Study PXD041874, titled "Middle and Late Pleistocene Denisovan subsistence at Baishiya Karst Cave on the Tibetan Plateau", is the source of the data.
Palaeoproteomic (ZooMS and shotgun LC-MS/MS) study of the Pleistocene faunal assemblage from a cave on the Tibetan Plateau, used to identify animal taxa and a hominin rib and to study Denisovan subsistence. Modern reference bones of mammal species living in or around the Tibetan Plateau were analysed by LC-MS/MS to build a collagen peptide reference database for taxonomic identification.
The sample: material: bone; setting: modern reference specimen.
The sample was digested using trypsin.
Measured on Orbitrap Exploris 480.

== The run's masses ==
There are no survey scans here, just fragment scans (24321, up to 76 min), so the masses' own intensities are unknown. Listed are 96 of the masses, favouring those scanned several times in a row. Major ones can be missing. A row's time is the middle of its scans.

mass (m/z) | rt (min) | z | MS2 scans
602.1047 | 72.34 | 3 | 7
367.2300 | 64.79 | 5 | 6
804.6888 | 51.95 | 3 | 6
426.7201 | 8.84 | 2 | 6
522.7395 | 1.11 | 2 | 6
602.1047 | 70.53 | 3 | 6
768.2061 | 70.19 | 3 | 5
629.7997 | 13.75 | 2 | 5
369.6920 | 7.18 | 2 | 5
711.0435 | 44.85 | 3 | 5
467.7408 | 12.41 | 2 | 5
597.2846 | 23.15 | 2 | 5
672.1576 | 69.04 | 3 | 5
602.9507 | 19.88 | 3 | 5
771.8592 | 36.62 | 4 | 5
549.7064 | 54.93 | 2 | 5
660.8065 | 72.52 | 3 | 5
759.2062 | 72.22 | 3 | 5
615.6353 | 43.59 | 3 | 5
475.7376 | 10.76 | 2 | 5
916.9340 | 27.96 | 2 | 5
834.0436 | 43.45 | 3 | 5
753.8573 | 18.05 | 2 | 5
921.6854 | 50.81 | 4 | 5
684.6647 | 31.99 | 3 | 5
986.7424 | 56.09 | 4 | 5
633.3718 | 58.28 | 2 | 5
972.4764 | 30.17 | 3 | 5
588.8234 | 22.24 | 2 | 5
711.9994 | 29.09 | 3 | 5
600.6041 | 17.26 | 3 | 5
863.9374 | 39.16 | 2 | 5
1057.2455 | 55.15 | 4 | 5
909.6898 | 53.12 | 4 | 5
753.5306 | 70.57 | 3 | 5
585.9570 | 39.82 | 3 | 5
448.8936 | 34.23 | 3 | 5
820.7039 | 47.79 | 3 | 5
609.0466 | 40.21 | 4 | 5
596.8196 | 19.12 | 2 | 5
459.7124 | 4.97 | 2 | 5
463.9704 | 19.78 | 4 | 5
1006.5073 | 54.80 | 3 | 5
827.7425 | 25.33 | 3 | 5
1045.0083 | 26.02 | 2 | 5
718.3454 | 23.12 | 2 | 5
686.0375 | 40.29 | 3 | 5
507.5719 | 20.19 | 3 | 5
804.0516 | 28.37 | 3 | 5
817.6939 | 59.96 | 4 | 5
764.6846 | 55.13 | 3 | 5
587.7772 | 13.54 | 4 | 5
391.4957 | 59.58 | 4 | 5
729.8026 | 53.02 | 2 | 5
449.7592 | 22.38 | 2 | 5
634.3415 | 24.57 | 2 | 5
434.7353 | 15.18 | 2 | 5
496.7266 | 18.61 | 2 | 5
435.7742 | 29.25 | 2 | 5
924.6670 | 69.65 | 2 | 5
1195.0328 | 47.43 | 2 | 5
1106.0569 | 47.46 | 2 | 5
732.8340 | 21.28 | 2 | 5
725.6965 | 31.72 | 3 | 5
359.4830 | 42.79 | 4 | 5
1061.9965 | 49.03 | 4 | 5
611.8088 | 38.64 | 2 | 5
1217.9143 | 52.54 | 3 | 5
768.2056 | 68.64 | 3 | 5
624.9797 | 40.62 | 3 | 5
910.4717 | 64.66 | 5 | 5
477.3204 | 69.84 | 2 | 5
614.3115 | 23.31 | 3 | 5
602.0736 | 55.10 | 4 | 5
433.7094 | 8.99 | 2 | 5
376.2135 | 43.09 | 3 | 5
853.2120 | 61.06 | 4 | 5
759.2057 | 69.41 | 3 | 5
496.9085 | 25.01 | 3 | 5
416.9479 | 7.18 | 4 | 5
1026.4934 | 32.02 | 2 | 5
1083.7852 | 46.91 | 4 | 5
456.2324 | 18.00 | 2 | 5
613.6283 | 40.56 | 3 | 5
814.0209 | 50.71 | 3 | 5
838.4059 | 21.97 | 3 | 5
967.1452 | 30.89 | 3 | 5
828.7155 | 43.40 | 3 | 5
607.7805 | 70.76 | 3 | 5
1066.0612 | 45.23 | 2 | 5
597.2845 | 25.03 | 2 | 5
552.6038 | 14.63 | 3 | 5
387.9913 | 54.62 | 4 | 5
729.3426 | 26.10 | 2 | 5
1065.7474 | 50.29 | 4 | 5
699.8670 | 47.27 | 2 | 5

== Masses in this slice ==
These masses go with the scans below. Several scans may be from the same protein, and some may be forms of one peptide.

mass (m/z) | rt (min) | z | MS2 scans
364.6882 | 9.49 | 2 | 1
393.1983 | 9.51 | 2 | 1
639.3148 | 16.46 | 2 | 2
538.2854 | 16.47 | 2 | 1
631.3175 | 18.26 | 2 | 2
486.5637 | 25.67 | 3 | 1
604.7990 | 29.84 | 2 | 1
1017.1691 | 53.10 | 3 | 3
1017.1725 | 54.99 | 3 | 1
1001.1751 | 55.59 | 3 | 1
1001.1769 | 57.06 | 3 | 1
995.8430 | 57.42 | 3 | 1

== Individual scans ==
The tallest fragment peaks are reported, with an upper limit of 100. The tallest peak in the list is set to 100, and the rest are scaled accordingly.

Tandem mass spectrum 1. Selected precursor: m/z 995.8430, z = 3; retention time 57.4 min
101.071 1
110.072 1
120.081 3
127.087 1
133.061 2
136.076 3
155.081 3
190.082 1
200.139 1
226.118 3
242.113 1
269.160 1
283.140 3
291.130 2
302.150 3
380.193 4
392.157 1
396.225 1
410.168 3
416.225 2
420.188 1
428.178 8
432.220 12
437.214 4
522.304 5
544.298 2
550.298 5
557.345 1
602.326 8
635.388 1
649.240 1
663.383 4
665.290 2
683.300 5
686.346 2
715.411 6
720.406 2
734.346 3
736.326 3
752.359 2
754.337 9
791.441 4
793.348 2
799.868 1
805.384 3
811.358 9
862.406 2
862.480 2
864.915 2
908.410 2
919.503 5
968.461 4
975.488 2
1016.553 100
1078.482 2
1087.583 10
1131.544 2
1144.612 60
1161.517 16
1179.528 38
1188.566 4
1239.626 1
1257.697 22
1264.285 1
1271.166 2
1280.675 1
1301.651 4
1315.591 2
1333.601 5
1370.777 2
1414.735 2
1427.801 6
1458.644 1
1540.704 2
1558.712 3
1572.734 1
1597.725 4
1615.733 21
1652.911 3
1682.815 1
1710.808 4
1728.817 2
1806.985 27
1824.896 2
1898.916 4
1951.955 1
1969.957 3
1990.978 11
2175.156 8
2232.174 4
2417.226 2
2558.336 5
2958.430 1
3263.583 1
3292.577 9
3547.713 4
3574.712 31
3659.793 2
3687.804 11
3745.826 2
Fragment ions: y4 (432.220), y6 (602.326), y7 (715.411), y8 (862.480), y9 (919.503), y10 (1016.553), y11 (1087.583), y11^2+ (544.298), y12 (1144.612), y13 (1257.697), y14 (1370.777), y15 (1427.801), y17 (1652.911), y19 (1806.985), y23 (2175.156), y24 (2232.174), y28 (2558.336), b2 (155.081), b3 (242.113), b5 (428.178), b8 (683.300), b9 (754.337), b10 (811.358), b11 (908.410), b13 (1078.482), b14 (1179.528), b16 (1333.601), b18 (1558.712), b19 (1615.733), b20 (1728.817), b22 (1898.916), b23 (1969.957), y28-NH3^2+ (1271.166), b5-H2O (410.168), b8-H2O (665.290), b9-H2O (736.326), b10-H2O (793.348), b14-H2O (1161.517), b16-H2O (1315.591), b18-H2O (1540.704), b19-H2O (1597.725), b20-H2O (1710.808), b23-H2O (1951.955), a2 (127.087), int(PQ) (226.118), int(GPQ) (283.140), int(PGF) (302.150), int(PGPQ) (380.193), int(PQGL) (396.225), int(PGPQG) (437.214), int(PGPQGL) (550.298), immonium Q (101.071), immonium F (120.081)
Peptide candidates:
1. GPSGEPGTAGPP(ox)GTPGPQGLLGAPGFLGLP(ox)GSR (moderate, 70%)
From: Collagen type I alpha 2 chain (COL1A2, A0A8C6E6G6, Moschus moschiferus), if the peptide is right

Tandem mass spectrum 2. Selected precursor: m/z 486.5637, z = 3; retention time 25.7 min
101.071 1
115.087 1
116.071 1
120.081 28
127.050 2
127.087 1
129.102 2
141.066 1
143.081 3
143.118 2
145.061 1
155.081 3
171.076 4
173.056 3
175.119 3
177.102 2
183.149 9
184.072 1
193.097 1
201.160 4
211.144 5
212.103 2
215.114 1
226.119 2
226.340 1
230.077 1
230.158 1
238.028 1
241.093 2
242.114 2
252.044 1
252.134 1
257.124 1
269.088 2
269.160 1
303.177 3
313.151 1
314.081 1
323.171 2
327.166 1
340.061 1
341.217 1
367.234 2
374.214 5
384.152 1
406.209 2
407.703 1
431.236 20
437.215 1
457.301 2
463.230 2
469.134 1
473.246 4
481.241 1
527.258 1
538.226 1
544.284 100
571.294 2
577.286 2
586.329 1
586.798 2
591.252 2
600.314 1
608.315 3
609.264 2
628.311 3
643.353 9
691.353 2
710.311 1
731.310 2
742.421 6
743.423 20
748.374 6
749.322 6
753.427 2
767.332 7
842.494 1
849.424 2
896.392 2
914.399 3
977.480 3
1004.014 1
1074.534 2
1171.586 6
Fragment ions: y1 (175.119), y3 (303.177), y4 (374.214), y5 (431.236), y6 (544.284), y7 (691.353), y8 (748.374), y9 (849.424), y11 (977.480), y12 (1074.534), y13 (1171.586), b2 (173.056), b3 (230.077), b5 (384.152), b7 (538.226), b8 (609.264), b9 (710.311), b10 (767.332), b11 (914.399), y2-NH3 (215.114), y6-NH3 (527.258), y13-H2O^2+ (577.286), b4-H2O (269.088), b8-H2O (591.252), b10-H2O (749.322), b11-H2O (896.392), a2 (145.061), int(AA-CO) (115.087), int(GP-CO) (127.087), int(AA) (143.081), int(GP) (155.081), int(P(ox)G) (171.076), int(GGP) (212.103), int(PGA) (226.119), int(P(ox)GA) (242.114), int(GPP) (252.134), int(GAAG) (257.124), int(P(ox)GAA) (313.151), int(PPGA) (323.171), int(PGAT) (327.166), int(PPGATG) (481.241), immonium F (120.081)
Peptide candidates:
1. GDGGPPGATGFP(ox)GAAGR (high, 90%)
From: Collagen type I alpha 2 chain (COL1A2, A0A8C6E6G6, Moschus moschiferus)

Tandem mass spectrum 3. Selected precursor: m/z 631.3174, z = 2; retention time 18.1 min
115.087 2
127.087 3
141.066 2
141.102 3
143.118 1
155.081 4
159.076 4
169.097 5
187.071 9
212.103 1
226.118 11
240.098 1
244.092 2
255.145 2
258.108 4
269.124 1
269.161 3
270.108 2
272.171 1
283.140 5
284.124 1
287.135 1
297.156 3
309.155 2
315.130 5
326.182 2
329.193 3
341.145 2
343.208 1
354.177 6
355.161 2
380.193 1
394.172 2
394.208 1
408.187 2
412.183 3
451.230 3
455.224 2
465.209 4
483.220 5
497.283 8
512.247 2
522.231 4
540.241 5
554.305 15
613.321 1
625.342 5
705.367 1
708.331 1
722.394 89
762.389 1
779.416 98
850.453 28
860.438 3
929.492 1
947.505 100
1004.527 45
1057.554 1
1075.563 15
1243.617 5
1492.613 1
Fragment ions: y2 (272.171), y3 (329.193), y5 (497.283), y6 (554.305), y7 (625.342), y8 (722.394), y9 (779.416), y10 (850.453), y11 (947.505), y12 (1004.527), y13 (1075.563), b2 (187.071), b3 (258.108), b4 (315.130), b5 (412.183), b6 (483.220), b7 (540.241), b9 (708.331), y2-NH3 (255.145), y8-NH3 (705.367), y9-NH3 (762.389), b3-H2O (240.098), b5-H2O (394.172), b6-H2O (465.209), b7-H2O (522.231), a2 (159.076), a4 (287.135), a6 (455.224), a7 (512.247), int(GP-CO) (127.087), int(PA-CO) (141.102), int(GP) (155.081), int(PA) (169.097), int(AGP) (226.118), int(GPAG) (283.140), int(AGPA) (297.156), int(EAGP) (355.161), int(PAGPA) (394.208), int(PAGPAG) (451.230)
Peptide candidates:
1. GEAGPAGPAGPAGPR (very high, 99%)
From: Collagen type I alpha 2 chain (COL1A2, A0A8C6E6G6, Moschus moschiferus)

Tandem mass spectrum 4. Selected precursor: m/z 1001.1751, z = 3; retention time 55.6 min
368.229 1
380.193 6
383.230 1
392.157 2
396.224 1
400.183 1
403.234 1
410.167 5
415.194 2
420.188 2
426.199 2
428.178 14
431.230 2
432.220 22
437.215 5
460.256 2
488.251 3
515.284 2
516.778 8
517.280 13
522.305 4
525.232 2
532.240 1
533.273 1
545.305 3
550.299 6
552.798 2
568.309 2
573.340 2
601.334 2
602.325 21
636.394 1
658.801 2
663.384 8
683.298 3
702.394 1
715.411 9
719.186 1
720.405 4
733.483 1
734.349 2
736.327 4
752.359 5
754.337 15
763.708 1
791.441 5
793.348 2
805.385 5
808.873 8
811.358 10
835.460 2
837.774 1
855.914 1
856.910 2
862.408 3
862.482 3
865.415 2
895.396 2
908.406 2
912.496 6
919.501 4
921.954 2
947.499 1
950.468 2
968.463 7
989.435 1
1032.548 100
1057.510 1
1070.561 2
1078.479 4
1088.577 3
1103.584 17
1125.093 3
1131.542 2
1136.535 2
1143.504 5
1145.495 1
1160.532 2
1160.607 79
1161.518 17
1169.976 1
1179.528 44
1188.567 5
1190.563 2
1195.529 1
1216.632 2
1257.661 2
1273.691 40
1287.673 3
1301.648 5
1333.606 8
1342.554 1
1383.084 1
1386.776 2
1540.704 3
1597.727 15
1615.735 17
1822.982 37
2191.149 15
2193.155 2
Fragment ions: y4 (432.220), y5 (545.305), y6 (602.325), y7 (715.411), y8 (862.482), y9 (919.501), y9^2+ (460.256), y10 (1032.548), y10^2+ (516.778), y11 (1103.584), y12 (1160.607), y13 (1273.691), y14 (1386.776), y19 (1822.982), y23 (2191.149), y28^2+ (1287.673), b5 (428.178), b6 (525.232), b8 (683.298), b9 (754.337), b10 (811.358), b11 (908.406), b13 (1078.479), b14 (1179.528), b16 (1333.606), b19 (1615.735), y4-NH3 (415.194), b5-H2O (410.167), b9-H2O (736.327), b10-H2O (793.348), b14-H2O (1161.518), b18-H2O (1540.704), b19-H2O (1597.727), a5 (400.183), int(PGPQ) (380.193), int(PQGL) (396.224), int(P(ox)GTPG) (426.199), int(P(ox)GFL) (431.230), int(PGPQG) (437.215), int(P(ox)GFLG) (488.251), int(PGPQGL) (550.299), int(P(ox)GFLGL) (601.334)
Peptide candidates:
1. GPSGEPGTAGPP(ox)GTPGPQGLLGAP(ox)GFLGLP(ox)GSR (moderate, 70%)
From: Collagen type I alpha 2 chain (COL1A2, A0A8C6E6G6, Moschus moschiferus), if the peptide is right

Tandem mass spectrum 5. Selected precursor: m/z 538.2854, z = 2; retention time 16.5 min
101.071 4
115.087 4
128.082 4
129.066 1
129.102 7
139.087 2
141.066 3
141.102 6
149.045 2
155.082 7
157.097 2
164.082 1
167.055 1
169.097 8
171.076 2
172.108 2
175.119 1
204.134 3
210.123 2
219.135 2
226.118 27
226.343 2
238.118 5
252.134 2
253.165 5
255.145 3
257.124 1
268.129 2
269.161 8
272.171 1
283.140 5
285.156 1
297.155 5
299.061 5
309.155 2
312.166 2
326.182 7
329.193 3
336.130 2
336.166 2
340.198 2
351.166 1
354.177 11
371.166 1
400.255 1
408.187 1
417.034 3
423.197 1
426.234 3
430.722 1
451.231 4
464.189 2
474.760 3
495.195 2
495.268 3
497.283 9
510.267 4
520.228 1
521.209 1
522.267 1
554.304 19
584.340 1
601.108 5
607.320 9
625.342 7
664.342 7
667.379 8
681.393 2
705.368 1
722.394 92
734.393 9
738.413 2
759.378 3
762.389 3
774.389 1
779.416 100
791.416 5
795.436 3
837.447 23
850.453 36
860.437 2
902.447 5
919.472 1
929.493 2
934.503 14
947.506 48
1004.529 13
Against scan 3, this peptide measures about 186.06 Da lighter. Shared peaks include that scan's y5, y6, y7, y8, y9, y10, y11 and y12. Moved by the same mass: scan 3's b4 to 129.066 (b2 here), b5 to 226.118 (b3 here), b6 to 297.155 (b4 here), b7 to 354.177 (b5 here), b9 to 522.267 (b7 here).
Fragment ions: y1 (175.119), y2 (272.171), y3 (329.193), y5 (497.283), y6 (554.304), y7 (625.342), y8 (722.394), y9 (779.416), y10 (850.453), y11 (947.506), y12 (1004.529), b2 (129.066), b3 (226.118), b4 (297.155), b5 (354.177), b6 (451.231), b7 (522.267), y2-NH3 (255.145), y3-NH3 (312.166), y8-NH3 (705.368), y9-NH3 (762.389), b5-H2O (336.166), a2 (101.071), a4 (269.161), a5 (326.182), int(PA-CO) (141.102), int(GP) (155.082), int(PA) (169.097), int(GPAG) (283.140)
Peptide candidates:
1. AGPAGPAGPAGPR (very high, 99%)
From: Collagen type I alpha 2 chain (COL1A2, A0A8C6E6G6, Moschus moschiferus)

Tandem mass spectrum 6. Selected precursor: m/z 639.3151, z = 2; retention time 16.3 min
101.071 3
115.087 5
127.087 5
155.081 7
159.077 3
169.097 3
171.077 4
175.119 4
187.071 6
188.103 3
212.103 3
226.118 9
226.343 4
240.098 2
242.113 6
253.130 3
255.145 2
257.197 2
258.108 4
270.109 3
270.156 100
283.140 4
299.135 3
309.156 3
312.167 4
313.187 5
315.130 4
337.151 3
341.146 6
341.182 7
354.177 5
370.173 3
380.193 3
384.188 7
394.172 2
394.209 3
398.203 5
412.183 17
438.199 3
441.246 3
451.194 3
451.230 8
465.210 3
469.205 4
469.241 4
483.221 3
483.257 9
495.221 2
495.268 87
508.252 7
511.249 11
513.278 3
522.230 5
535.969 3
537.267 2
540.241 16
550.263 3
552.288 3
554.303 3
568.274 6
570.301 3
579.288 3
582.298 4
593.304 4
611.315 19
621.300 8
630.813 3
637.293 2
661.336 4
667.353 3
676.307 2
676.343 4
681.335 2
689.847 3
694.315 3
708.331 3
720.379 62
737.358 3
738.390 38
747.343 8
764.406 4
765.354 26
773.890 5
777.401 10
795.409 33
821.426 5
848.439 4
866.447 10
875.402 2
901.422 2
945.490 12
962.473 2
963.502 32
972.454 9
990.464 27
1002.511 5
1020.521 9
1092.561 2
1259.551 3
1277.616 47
Compared with scan 3, this peptide measures about 16.00 Da heavier. The peaks in common include that scan's b2, b3, b4, b5, b6, b7 and b9. Shifted by that mass: scan 3's y5 to 513.278, y6 to 570.301, y8 to 738.390, y9 to 795.409, y10 to 866.447.
Fragment ions: y1 (175.119), y5 (513.278), y6 (570.301), y8 (738.390), y9 (795.409), y10 (866.447), y11 (963.502), y12 (1020.521), b2 (187.071), b3 (258.108), b4 (315.130), b5 (412.183), b6 (483.221), b7 (540.241), b8 (637.293), b9 (708.331), b10 (765.354), y2-NH3 (255.145), y3-NH3 (312.167), b3-H2O (240.098), b5-H2O (394.172), b6-H2O (465.210), b7-H2O (522.230), b10-H2O (747.343), a2 (159.077), a5 (384.188), a10 (737.358), p (1277.616), int(AGP) (226.118), int(AGP(ox)) (242.113), int(GPAG) (283.140), int(GP(ox)AG) (299.135), int(PAGPA) (394.209), int(PAGPAG) (451.230)
Peptide candidates:
1. GEAGPAGPAGP(ox)AGPR (moderate, 80%)
2. GEAGPAGPAGPAGP(ox)R (very low, 10%)
From: Collagen type I alpha 2 chain (COL1A2, A0A8C6E6G6, Moschus moschiferus)

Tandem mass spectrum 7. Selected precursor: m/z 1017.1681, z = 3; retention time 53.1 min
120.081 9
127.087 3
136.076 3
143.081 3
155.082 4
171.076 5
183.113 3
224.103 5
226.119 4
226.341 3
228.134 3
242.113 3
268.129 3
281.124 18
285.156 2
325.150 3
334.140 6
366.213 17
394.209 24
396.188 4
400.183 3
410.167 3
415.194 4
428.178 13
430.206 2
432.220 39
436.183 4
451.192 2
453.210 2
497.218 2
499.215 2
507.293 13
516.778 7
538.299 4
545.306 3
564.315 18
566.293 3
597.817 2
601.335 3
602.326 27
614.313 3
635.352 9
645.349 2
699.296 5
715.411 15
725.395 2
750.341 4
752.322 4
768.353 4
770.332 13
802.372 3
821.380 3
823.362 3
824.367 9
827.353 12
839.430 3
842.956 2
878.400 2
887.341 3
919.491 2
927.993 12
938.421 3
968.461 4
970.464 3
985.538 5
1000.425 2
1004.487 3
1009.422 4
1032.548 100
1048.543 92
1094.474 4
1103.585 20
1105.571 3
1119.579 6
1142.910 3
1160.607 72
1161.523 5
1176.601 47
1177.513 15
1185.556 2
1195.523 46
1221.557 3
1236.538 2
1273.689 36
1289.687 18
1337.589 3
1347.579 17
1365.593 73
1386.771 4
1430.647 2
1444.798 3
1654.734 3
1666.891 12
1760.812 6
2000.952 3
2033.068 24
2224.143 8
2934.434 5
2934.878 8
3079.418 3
Fragment ions: y4 (432.220), y5 (545.306), y6 (602.326), y7 (715.411), y10 (1032.548), y10^2+ (516.778), y11 (1103.585), y12 (1160.607), y13 (1273.689), y14 (1386.771), y17^2+ (842.956), y19^2+ (927.993), b2 (155.082), b3 (242.113), b5 (428.178), b8 (699.296), b9 (770.332), b10 (827.353), b13 (1094.474), b14 (1195.523), b16 (1365.593), y4-NH3 (415.194), y17-H2O (1666.891), b3-H2O (224.103), b4-H2O (281.124), b5-H2O (410.167), b9-H2O (752.322), b14-H2O (1177.513), b16-H2O (1347.579), a2 (127.087), a5 (400.183), a16 (1337.589), int(P(ox)G-CO) (143.081), int(P(ox)G) (171.076), int(AGP) (226.119), int(GPP(ox)) (268.129), int(GPP(ox)G) (325.150), int(P(ox)GFLGL) (601.335), immonium F (120.081)
Peptide candidates:
1. GPSGEP(ox)GTAGPP(ox)GTP(ox)GP(ox)QGLLGAP(ox)GFLGLP(ox)GSR (moderate, 70%)
From: Collagen type I alpha 2 chain (COL1A2, A0A8C6E6G6, Moschus moschiferus), if the peptide is right

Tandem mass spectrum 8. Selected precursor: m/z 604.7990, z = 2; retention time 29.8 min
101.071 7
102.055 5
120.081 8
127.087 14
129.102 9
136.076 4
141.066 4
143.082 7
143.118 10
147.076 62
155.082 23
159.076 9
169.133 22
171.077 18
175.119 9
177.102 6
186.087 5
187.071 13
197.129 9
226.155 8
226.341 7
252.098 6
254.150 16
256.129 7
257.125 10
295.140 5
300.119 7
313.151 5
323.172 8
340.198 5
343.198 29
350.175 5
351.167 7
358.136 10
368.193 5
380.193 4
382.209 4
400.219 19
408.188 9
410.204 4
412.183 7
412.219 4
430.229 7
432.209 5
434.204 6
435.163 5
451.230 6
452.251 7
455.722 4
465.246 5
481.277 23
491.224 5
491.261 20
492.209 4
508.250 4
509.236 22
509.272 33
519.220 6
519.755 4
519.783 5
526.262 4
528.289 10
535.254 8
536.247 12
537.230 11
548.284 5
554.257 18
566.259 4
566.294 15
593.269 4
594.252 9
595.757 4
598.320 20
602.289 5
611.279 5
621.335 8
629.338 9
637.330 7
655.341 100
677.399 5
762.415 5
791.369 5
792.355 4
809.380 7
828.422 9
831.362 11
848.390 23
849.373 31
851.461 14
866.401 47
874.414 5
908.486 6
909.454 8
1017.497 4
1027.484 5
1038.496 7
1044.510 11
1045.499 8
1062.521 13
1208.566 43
Fragment ions: y2 (147.076), y4 (343.198), y5 (400.219), y7 (598.320), y8 (655.341), y10 (851.461), y11 (908.486), b2 (187.071), b4 (358.136), b6 (554.257), b7 (611.279), b9 (809.380), b10 (866.401), b12 (1062.521), y8-H2O (637.330), b6-H2O (536.247), b6-NH3 (537.230), b7-H2O (593.269), b7-NH3 (594.252), b9-H2O (791.369), b9-NH3 (792.355), b10-H2O (848.390), b10-NH3 (849.373), b12-H2O (1044.510), b12-NH3 (1045.499), a2 (159.076), a6 (526.262), int(GP-CO) (127.087), int(GP) (155.082), int(PV-CO) (169.133), int(PV) (197.129), int(GPV) (254.150), int(GPT) (256.129), int(GPTG) (313.151), int(NGPV) (368.193), int(PVGPT) (452.251), int(PVGPTG) (509.272), immonium E (102.055)
Peptide candidates:
1. GENGPVGPTGPVGA (very high, 99%)
From: Collagen type I alpha 2 chain (COL1A2, A0A8C6E6G6, Moschus moschiferus)

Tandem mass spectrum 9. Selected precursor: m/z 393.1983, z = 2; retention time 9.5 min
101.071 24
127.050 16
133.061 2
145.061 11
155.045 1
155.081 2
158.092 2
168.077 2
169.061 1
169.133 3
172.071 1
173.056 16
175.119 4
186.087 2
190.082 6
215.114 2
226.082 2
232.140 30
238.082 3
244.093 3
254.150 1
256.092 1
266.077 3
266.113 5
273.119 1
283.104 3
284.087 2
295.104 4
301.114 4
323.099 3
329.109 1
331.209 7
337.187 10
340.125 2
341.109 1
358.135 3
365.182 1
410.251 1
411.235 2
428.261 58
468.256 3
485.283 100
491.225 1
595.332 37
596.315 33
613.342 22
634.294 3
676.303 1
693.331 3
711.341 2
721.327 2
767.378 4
Fragment ions: y1 (175.119), y2 (232.140), y3 (331.209), y4 (428.261), y5 (485.283), y6 (613.342), b2 (173.056), b3 (301.114), b4 (358.135), y1-NH3 (158.092), y2-NH3 (215.114), y4-H2O (410.251), y4-NH3 (411.235), y5-NH3 (468.256), y6-NH3 (596.315), y7-NH3 (711.341), b2-H2O (155.045), b3-H2O (283.104), b3-NH3 (284.087), b4-H2O (340.125), b4-NH3 (341.109), a2 (145.061), a3 (273.119), int(GP) (155.081), int(QG) (186.087), int(DQ) (244.093), int(GPV) (254.150), immonium Q (101.071)
Peptide candidates:
1. GDQGPVGR (very high, 99%)
From: Collagen type I alpha 2 chain (COL1A2, A0A8C6E6G6, Moschus moschiferus)

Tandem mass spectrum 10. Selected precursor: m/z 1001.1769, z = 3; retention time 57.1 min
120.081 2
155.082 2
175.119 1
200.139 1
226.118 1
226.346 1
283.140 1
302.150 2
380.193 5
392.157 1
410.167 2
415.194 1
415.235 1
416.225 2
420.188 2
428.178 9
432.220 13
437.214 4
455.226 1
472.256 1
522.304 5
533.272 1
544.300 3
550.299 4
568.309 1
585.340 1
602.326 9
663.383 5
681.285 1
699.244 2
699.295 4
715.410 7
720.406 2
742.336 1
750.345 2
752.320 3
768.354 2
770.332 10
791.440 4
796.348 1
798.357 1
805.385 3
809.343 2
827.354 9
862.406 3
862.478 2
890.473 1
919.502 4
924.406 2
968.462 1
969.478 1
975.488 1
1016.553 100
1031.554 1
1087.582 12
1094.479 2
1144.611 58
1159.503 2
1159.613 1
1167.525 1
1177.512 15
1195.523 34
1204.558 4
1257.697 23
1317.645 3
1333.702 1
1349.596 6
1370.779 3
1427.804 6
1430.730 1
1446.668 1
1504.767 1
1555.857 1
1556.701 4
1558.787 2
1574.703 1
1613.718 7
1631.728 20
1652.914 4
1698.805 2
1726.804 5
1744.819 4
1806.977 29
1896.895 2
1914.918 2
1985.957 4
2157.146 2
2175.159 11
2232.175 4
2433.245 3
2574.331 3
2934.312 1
Fragment ions: y1 (175.119), y4 (432.220), y6 (602.326), y7 (715.410), y8 (862.478), y9 (919.502), y10 (1016.553), y11 (1087.582), y11^2+ (544.300), y12 (1144.611), y13 (1257.697), y14 (1370.779), y15 (1427.804), y16 (1555.857), y17 (1652.914), y19 (1806.977), y23 (2175.159), y24 (2232.175), y28 (2574.331), b2 (155.082), b5 (428.178), b8 (699.295), b9 (770.332), b10 (827.354), b11 (924.406), b13 (1094.479), b14 (1195.523), b16 (1349.596), b18 (1574.703), b19 (1631.728), b20 (1744.819), b22 (1914.918), b23 (1985.957), y3-NH3 (302.150), y4-NH3 (415.194), y23-H2O (2157.146), b5-H2O (410.167), b8-H2O (681.285), b9-H2O (752.320), b10-H2O (809.343), b14-H2O (1177.512), b18-H2O (1556.701), b19-H2O (1613.718), b20-H2O (1726.804), b22-H2O (1896.895), a9 (742.336), a14 (1167.525), int(PQ) (226.118), int(GPQ) (283.140), int(PGPQ) (380.193), int(PGFL) (415.235), int(PGPQG) (437.214), int(PGFLG) (472.256), int(PGPQGL) (550.299), int(PGFLGL) (585.340), immonium F (120.081)
Peptide candidates:
1. GPSGEP(ox)GTAGPP(ox)GTPGPQGLLGAPGFLGLP(ox)GSR (moderate, 70%)
From: Collagen type I alpha 2 chain (COL1A2, A0A8C6E6G6, Moschus moschiferus), if the peptide is right

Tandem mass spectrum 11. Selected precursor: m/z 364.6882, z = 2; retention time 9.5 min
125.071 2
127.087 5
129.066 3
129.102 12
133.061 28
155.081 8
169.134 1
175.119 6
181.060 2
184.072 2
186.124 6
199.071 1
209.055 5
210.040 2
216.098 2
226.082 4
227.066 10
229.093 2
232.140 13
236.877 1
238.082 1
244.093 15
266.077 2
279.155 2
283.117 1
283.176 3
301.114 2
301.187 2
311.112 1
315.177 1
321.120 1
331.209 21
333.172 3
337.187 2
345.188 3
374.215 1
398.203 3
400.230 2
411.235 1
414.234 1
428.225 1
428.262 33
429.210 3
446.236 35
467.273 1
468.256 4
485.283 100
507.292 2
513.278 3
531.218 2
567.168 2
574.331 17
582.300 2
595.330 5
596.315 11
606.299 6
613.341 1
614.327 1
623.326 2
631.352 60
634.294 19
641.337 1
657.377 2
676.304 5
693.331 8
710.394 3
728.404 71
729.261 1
Compared with scan 9, this peptide measures about 57.02 Da lighter. The peaks in common include scan 9's y1, y2, y3, y4, y5 and y6. Moved by the same mass: that scan's b3 to 244.093 (b2 here), b4 to 301.114 (b3 here).
Fragment ions: y1 (175.119), y2 (232.140), y3 (331.209), y4 (428.262), y5 (485.283), y6 (613.341), b2 (244.093), b3 (301.114), y4-NH3 (411.235), y5-NH3 (468.256), y6-NH3 (596.315), b2-H2O (226.082), b2-NH3 (227.066), a2 (216.098)
Peptide candidates:
1. DQGPVGR (very high, 99%)
From: Collagen type I alpha 2 chain (COL1A2, A0A8C6E6G6, Moschus moschiferus)

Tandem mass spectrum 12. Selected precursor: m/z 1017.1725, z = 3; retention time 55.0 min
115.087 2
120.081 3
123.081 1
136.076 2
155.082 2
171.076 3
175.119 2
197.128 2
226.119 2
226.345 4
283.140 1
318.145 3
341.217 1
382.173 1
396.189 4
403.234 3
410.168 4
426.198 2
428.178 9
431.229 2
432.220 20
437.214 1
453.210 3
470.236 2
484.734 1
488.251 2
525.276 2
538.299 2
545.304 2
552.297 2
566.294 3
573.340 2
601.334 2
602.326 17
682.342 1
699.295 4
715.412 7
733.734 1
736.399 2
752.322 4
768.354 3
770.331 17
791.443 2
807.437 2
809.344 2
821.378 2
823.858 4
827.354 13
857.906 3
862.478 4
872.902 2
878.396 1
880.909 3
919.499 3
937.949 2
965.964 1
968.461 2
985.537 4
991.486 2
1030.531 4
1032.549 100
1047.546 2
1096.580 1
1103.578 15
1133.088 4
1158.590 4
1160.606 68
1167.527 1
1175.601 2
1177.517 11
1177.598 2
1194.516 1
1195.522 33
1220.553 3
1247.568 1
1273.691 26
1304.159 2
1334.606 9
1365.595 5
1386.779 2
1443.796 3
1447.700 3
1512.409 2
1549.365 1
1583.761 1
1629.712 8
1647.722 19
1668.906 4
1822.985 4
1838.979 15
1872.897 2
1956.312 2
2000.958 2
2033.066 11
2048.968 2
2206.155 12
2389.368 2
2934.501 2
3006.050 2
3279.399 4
Fragment ions: y1 (175.119), y4 (432.220), y5 (545.304), y6 (602.326), y7 (715.412), y8 (862.478), y9 (919.499), y10 (1032.549), y11 (1103.578), y11^2+ (552.297), y12 (1160.606), y13 (1273.691), y14 (1386.779), y15 (1443.796), b2 (155.082), b5 (428.178), b8 (699.295), b9 (770.331), b10 (827.354), b14 (1195.522), b16 (1365.595), b5-H2O (410.168), b9-H2O (752.322), b10-H2O (809.344), b14-H2O (1177.517), a14 (1167.527), int(P(ox)G) (171.076), int(AGP) (226.119), int(P(ox)GF) (318.145), int(GLLG) (341.217), int(P(ox)GFL) (431.229), int(P(ox)GFLG) (488.251), int(P(ox)GFLGL) (601.334), immonium F (120.081)
Peptide candidates:
1. GPSGEP(ox)GTAGPP(ox)GTP(ox)GP(ox)QGLLGAP(ox)GFLGLP(ox)GSR (moderate, 65%)
From: Collagen type I alpha 2 chain (COL1A2, A0A8C6E6G6, Moschus moschiferus), if the peptide is right

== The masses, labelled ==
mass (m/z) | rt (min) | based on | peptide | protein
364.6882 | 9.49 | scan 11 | DQGPVGR | COL1A2
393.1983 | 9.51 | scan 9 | GDQGPVGR | COL1A2
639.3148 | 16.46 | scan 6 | GEAGPAGPAGP(ox)AGPR (site uncertain) | COL1A2
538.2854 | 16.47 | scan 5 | AGPAGPAGPAGPR | COL1A2
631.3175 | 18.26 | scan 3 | GEAGPAGPAGPAGPR | COL1A2
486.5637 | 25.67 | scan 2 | GDGGPPGATGFP(ox)GAAGR | COL1A2
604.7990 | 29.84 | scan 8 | GENGPVGPTGPVGA | COL1A2
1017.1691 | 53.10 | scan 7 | GPSGEP(ox)GTAGPP(ox)GTP(ox)GP(ox)QGLLGAP(ox)GFLGLP(ox)GSR (uncertain) | COL1A2, if the peptide is right
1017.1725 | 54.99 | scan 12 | GPSGEP(ox)GTAGPP(ox)GTP(ox)GP(ox)QGLLGAP(ox)GFLGLP(ox)GSR (uncertain) | COL1A2, if the peptide is right
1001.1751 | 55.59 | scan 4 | GPSGEPGTAGPP(ox)GTPGPQGLLGAP(ox)GFLGLP(ox)GSR (uncertain) | COL1A2, if the peptide is right
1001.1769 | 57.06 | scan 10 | GPSGEP(ox)GTAGPP(ox)GTPGPQGLLGAPGFLGLP(ox)GSR (uncertain) | COL1A2, if the peptide is right
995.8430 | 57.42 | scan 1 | GPSGEPGTAGPP(ox)GTPGPQGLLGAPGFLGLP(ox)GSR (uncertain) | COL1A2, if the peptide is right

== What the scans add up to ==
- Scans 2, 3, 5, 6, 8, 9 and 11: 6 peptides of Collagen type I alpha 2 chain (COL1A2, A0A8C6E6G6, Moschus moschiferus). These scans cover residues 692-706, 746-759, 776-792 and 821-828 of its 1364 residues. Scans 1, 4, 7, 10 and 12 may belong here too.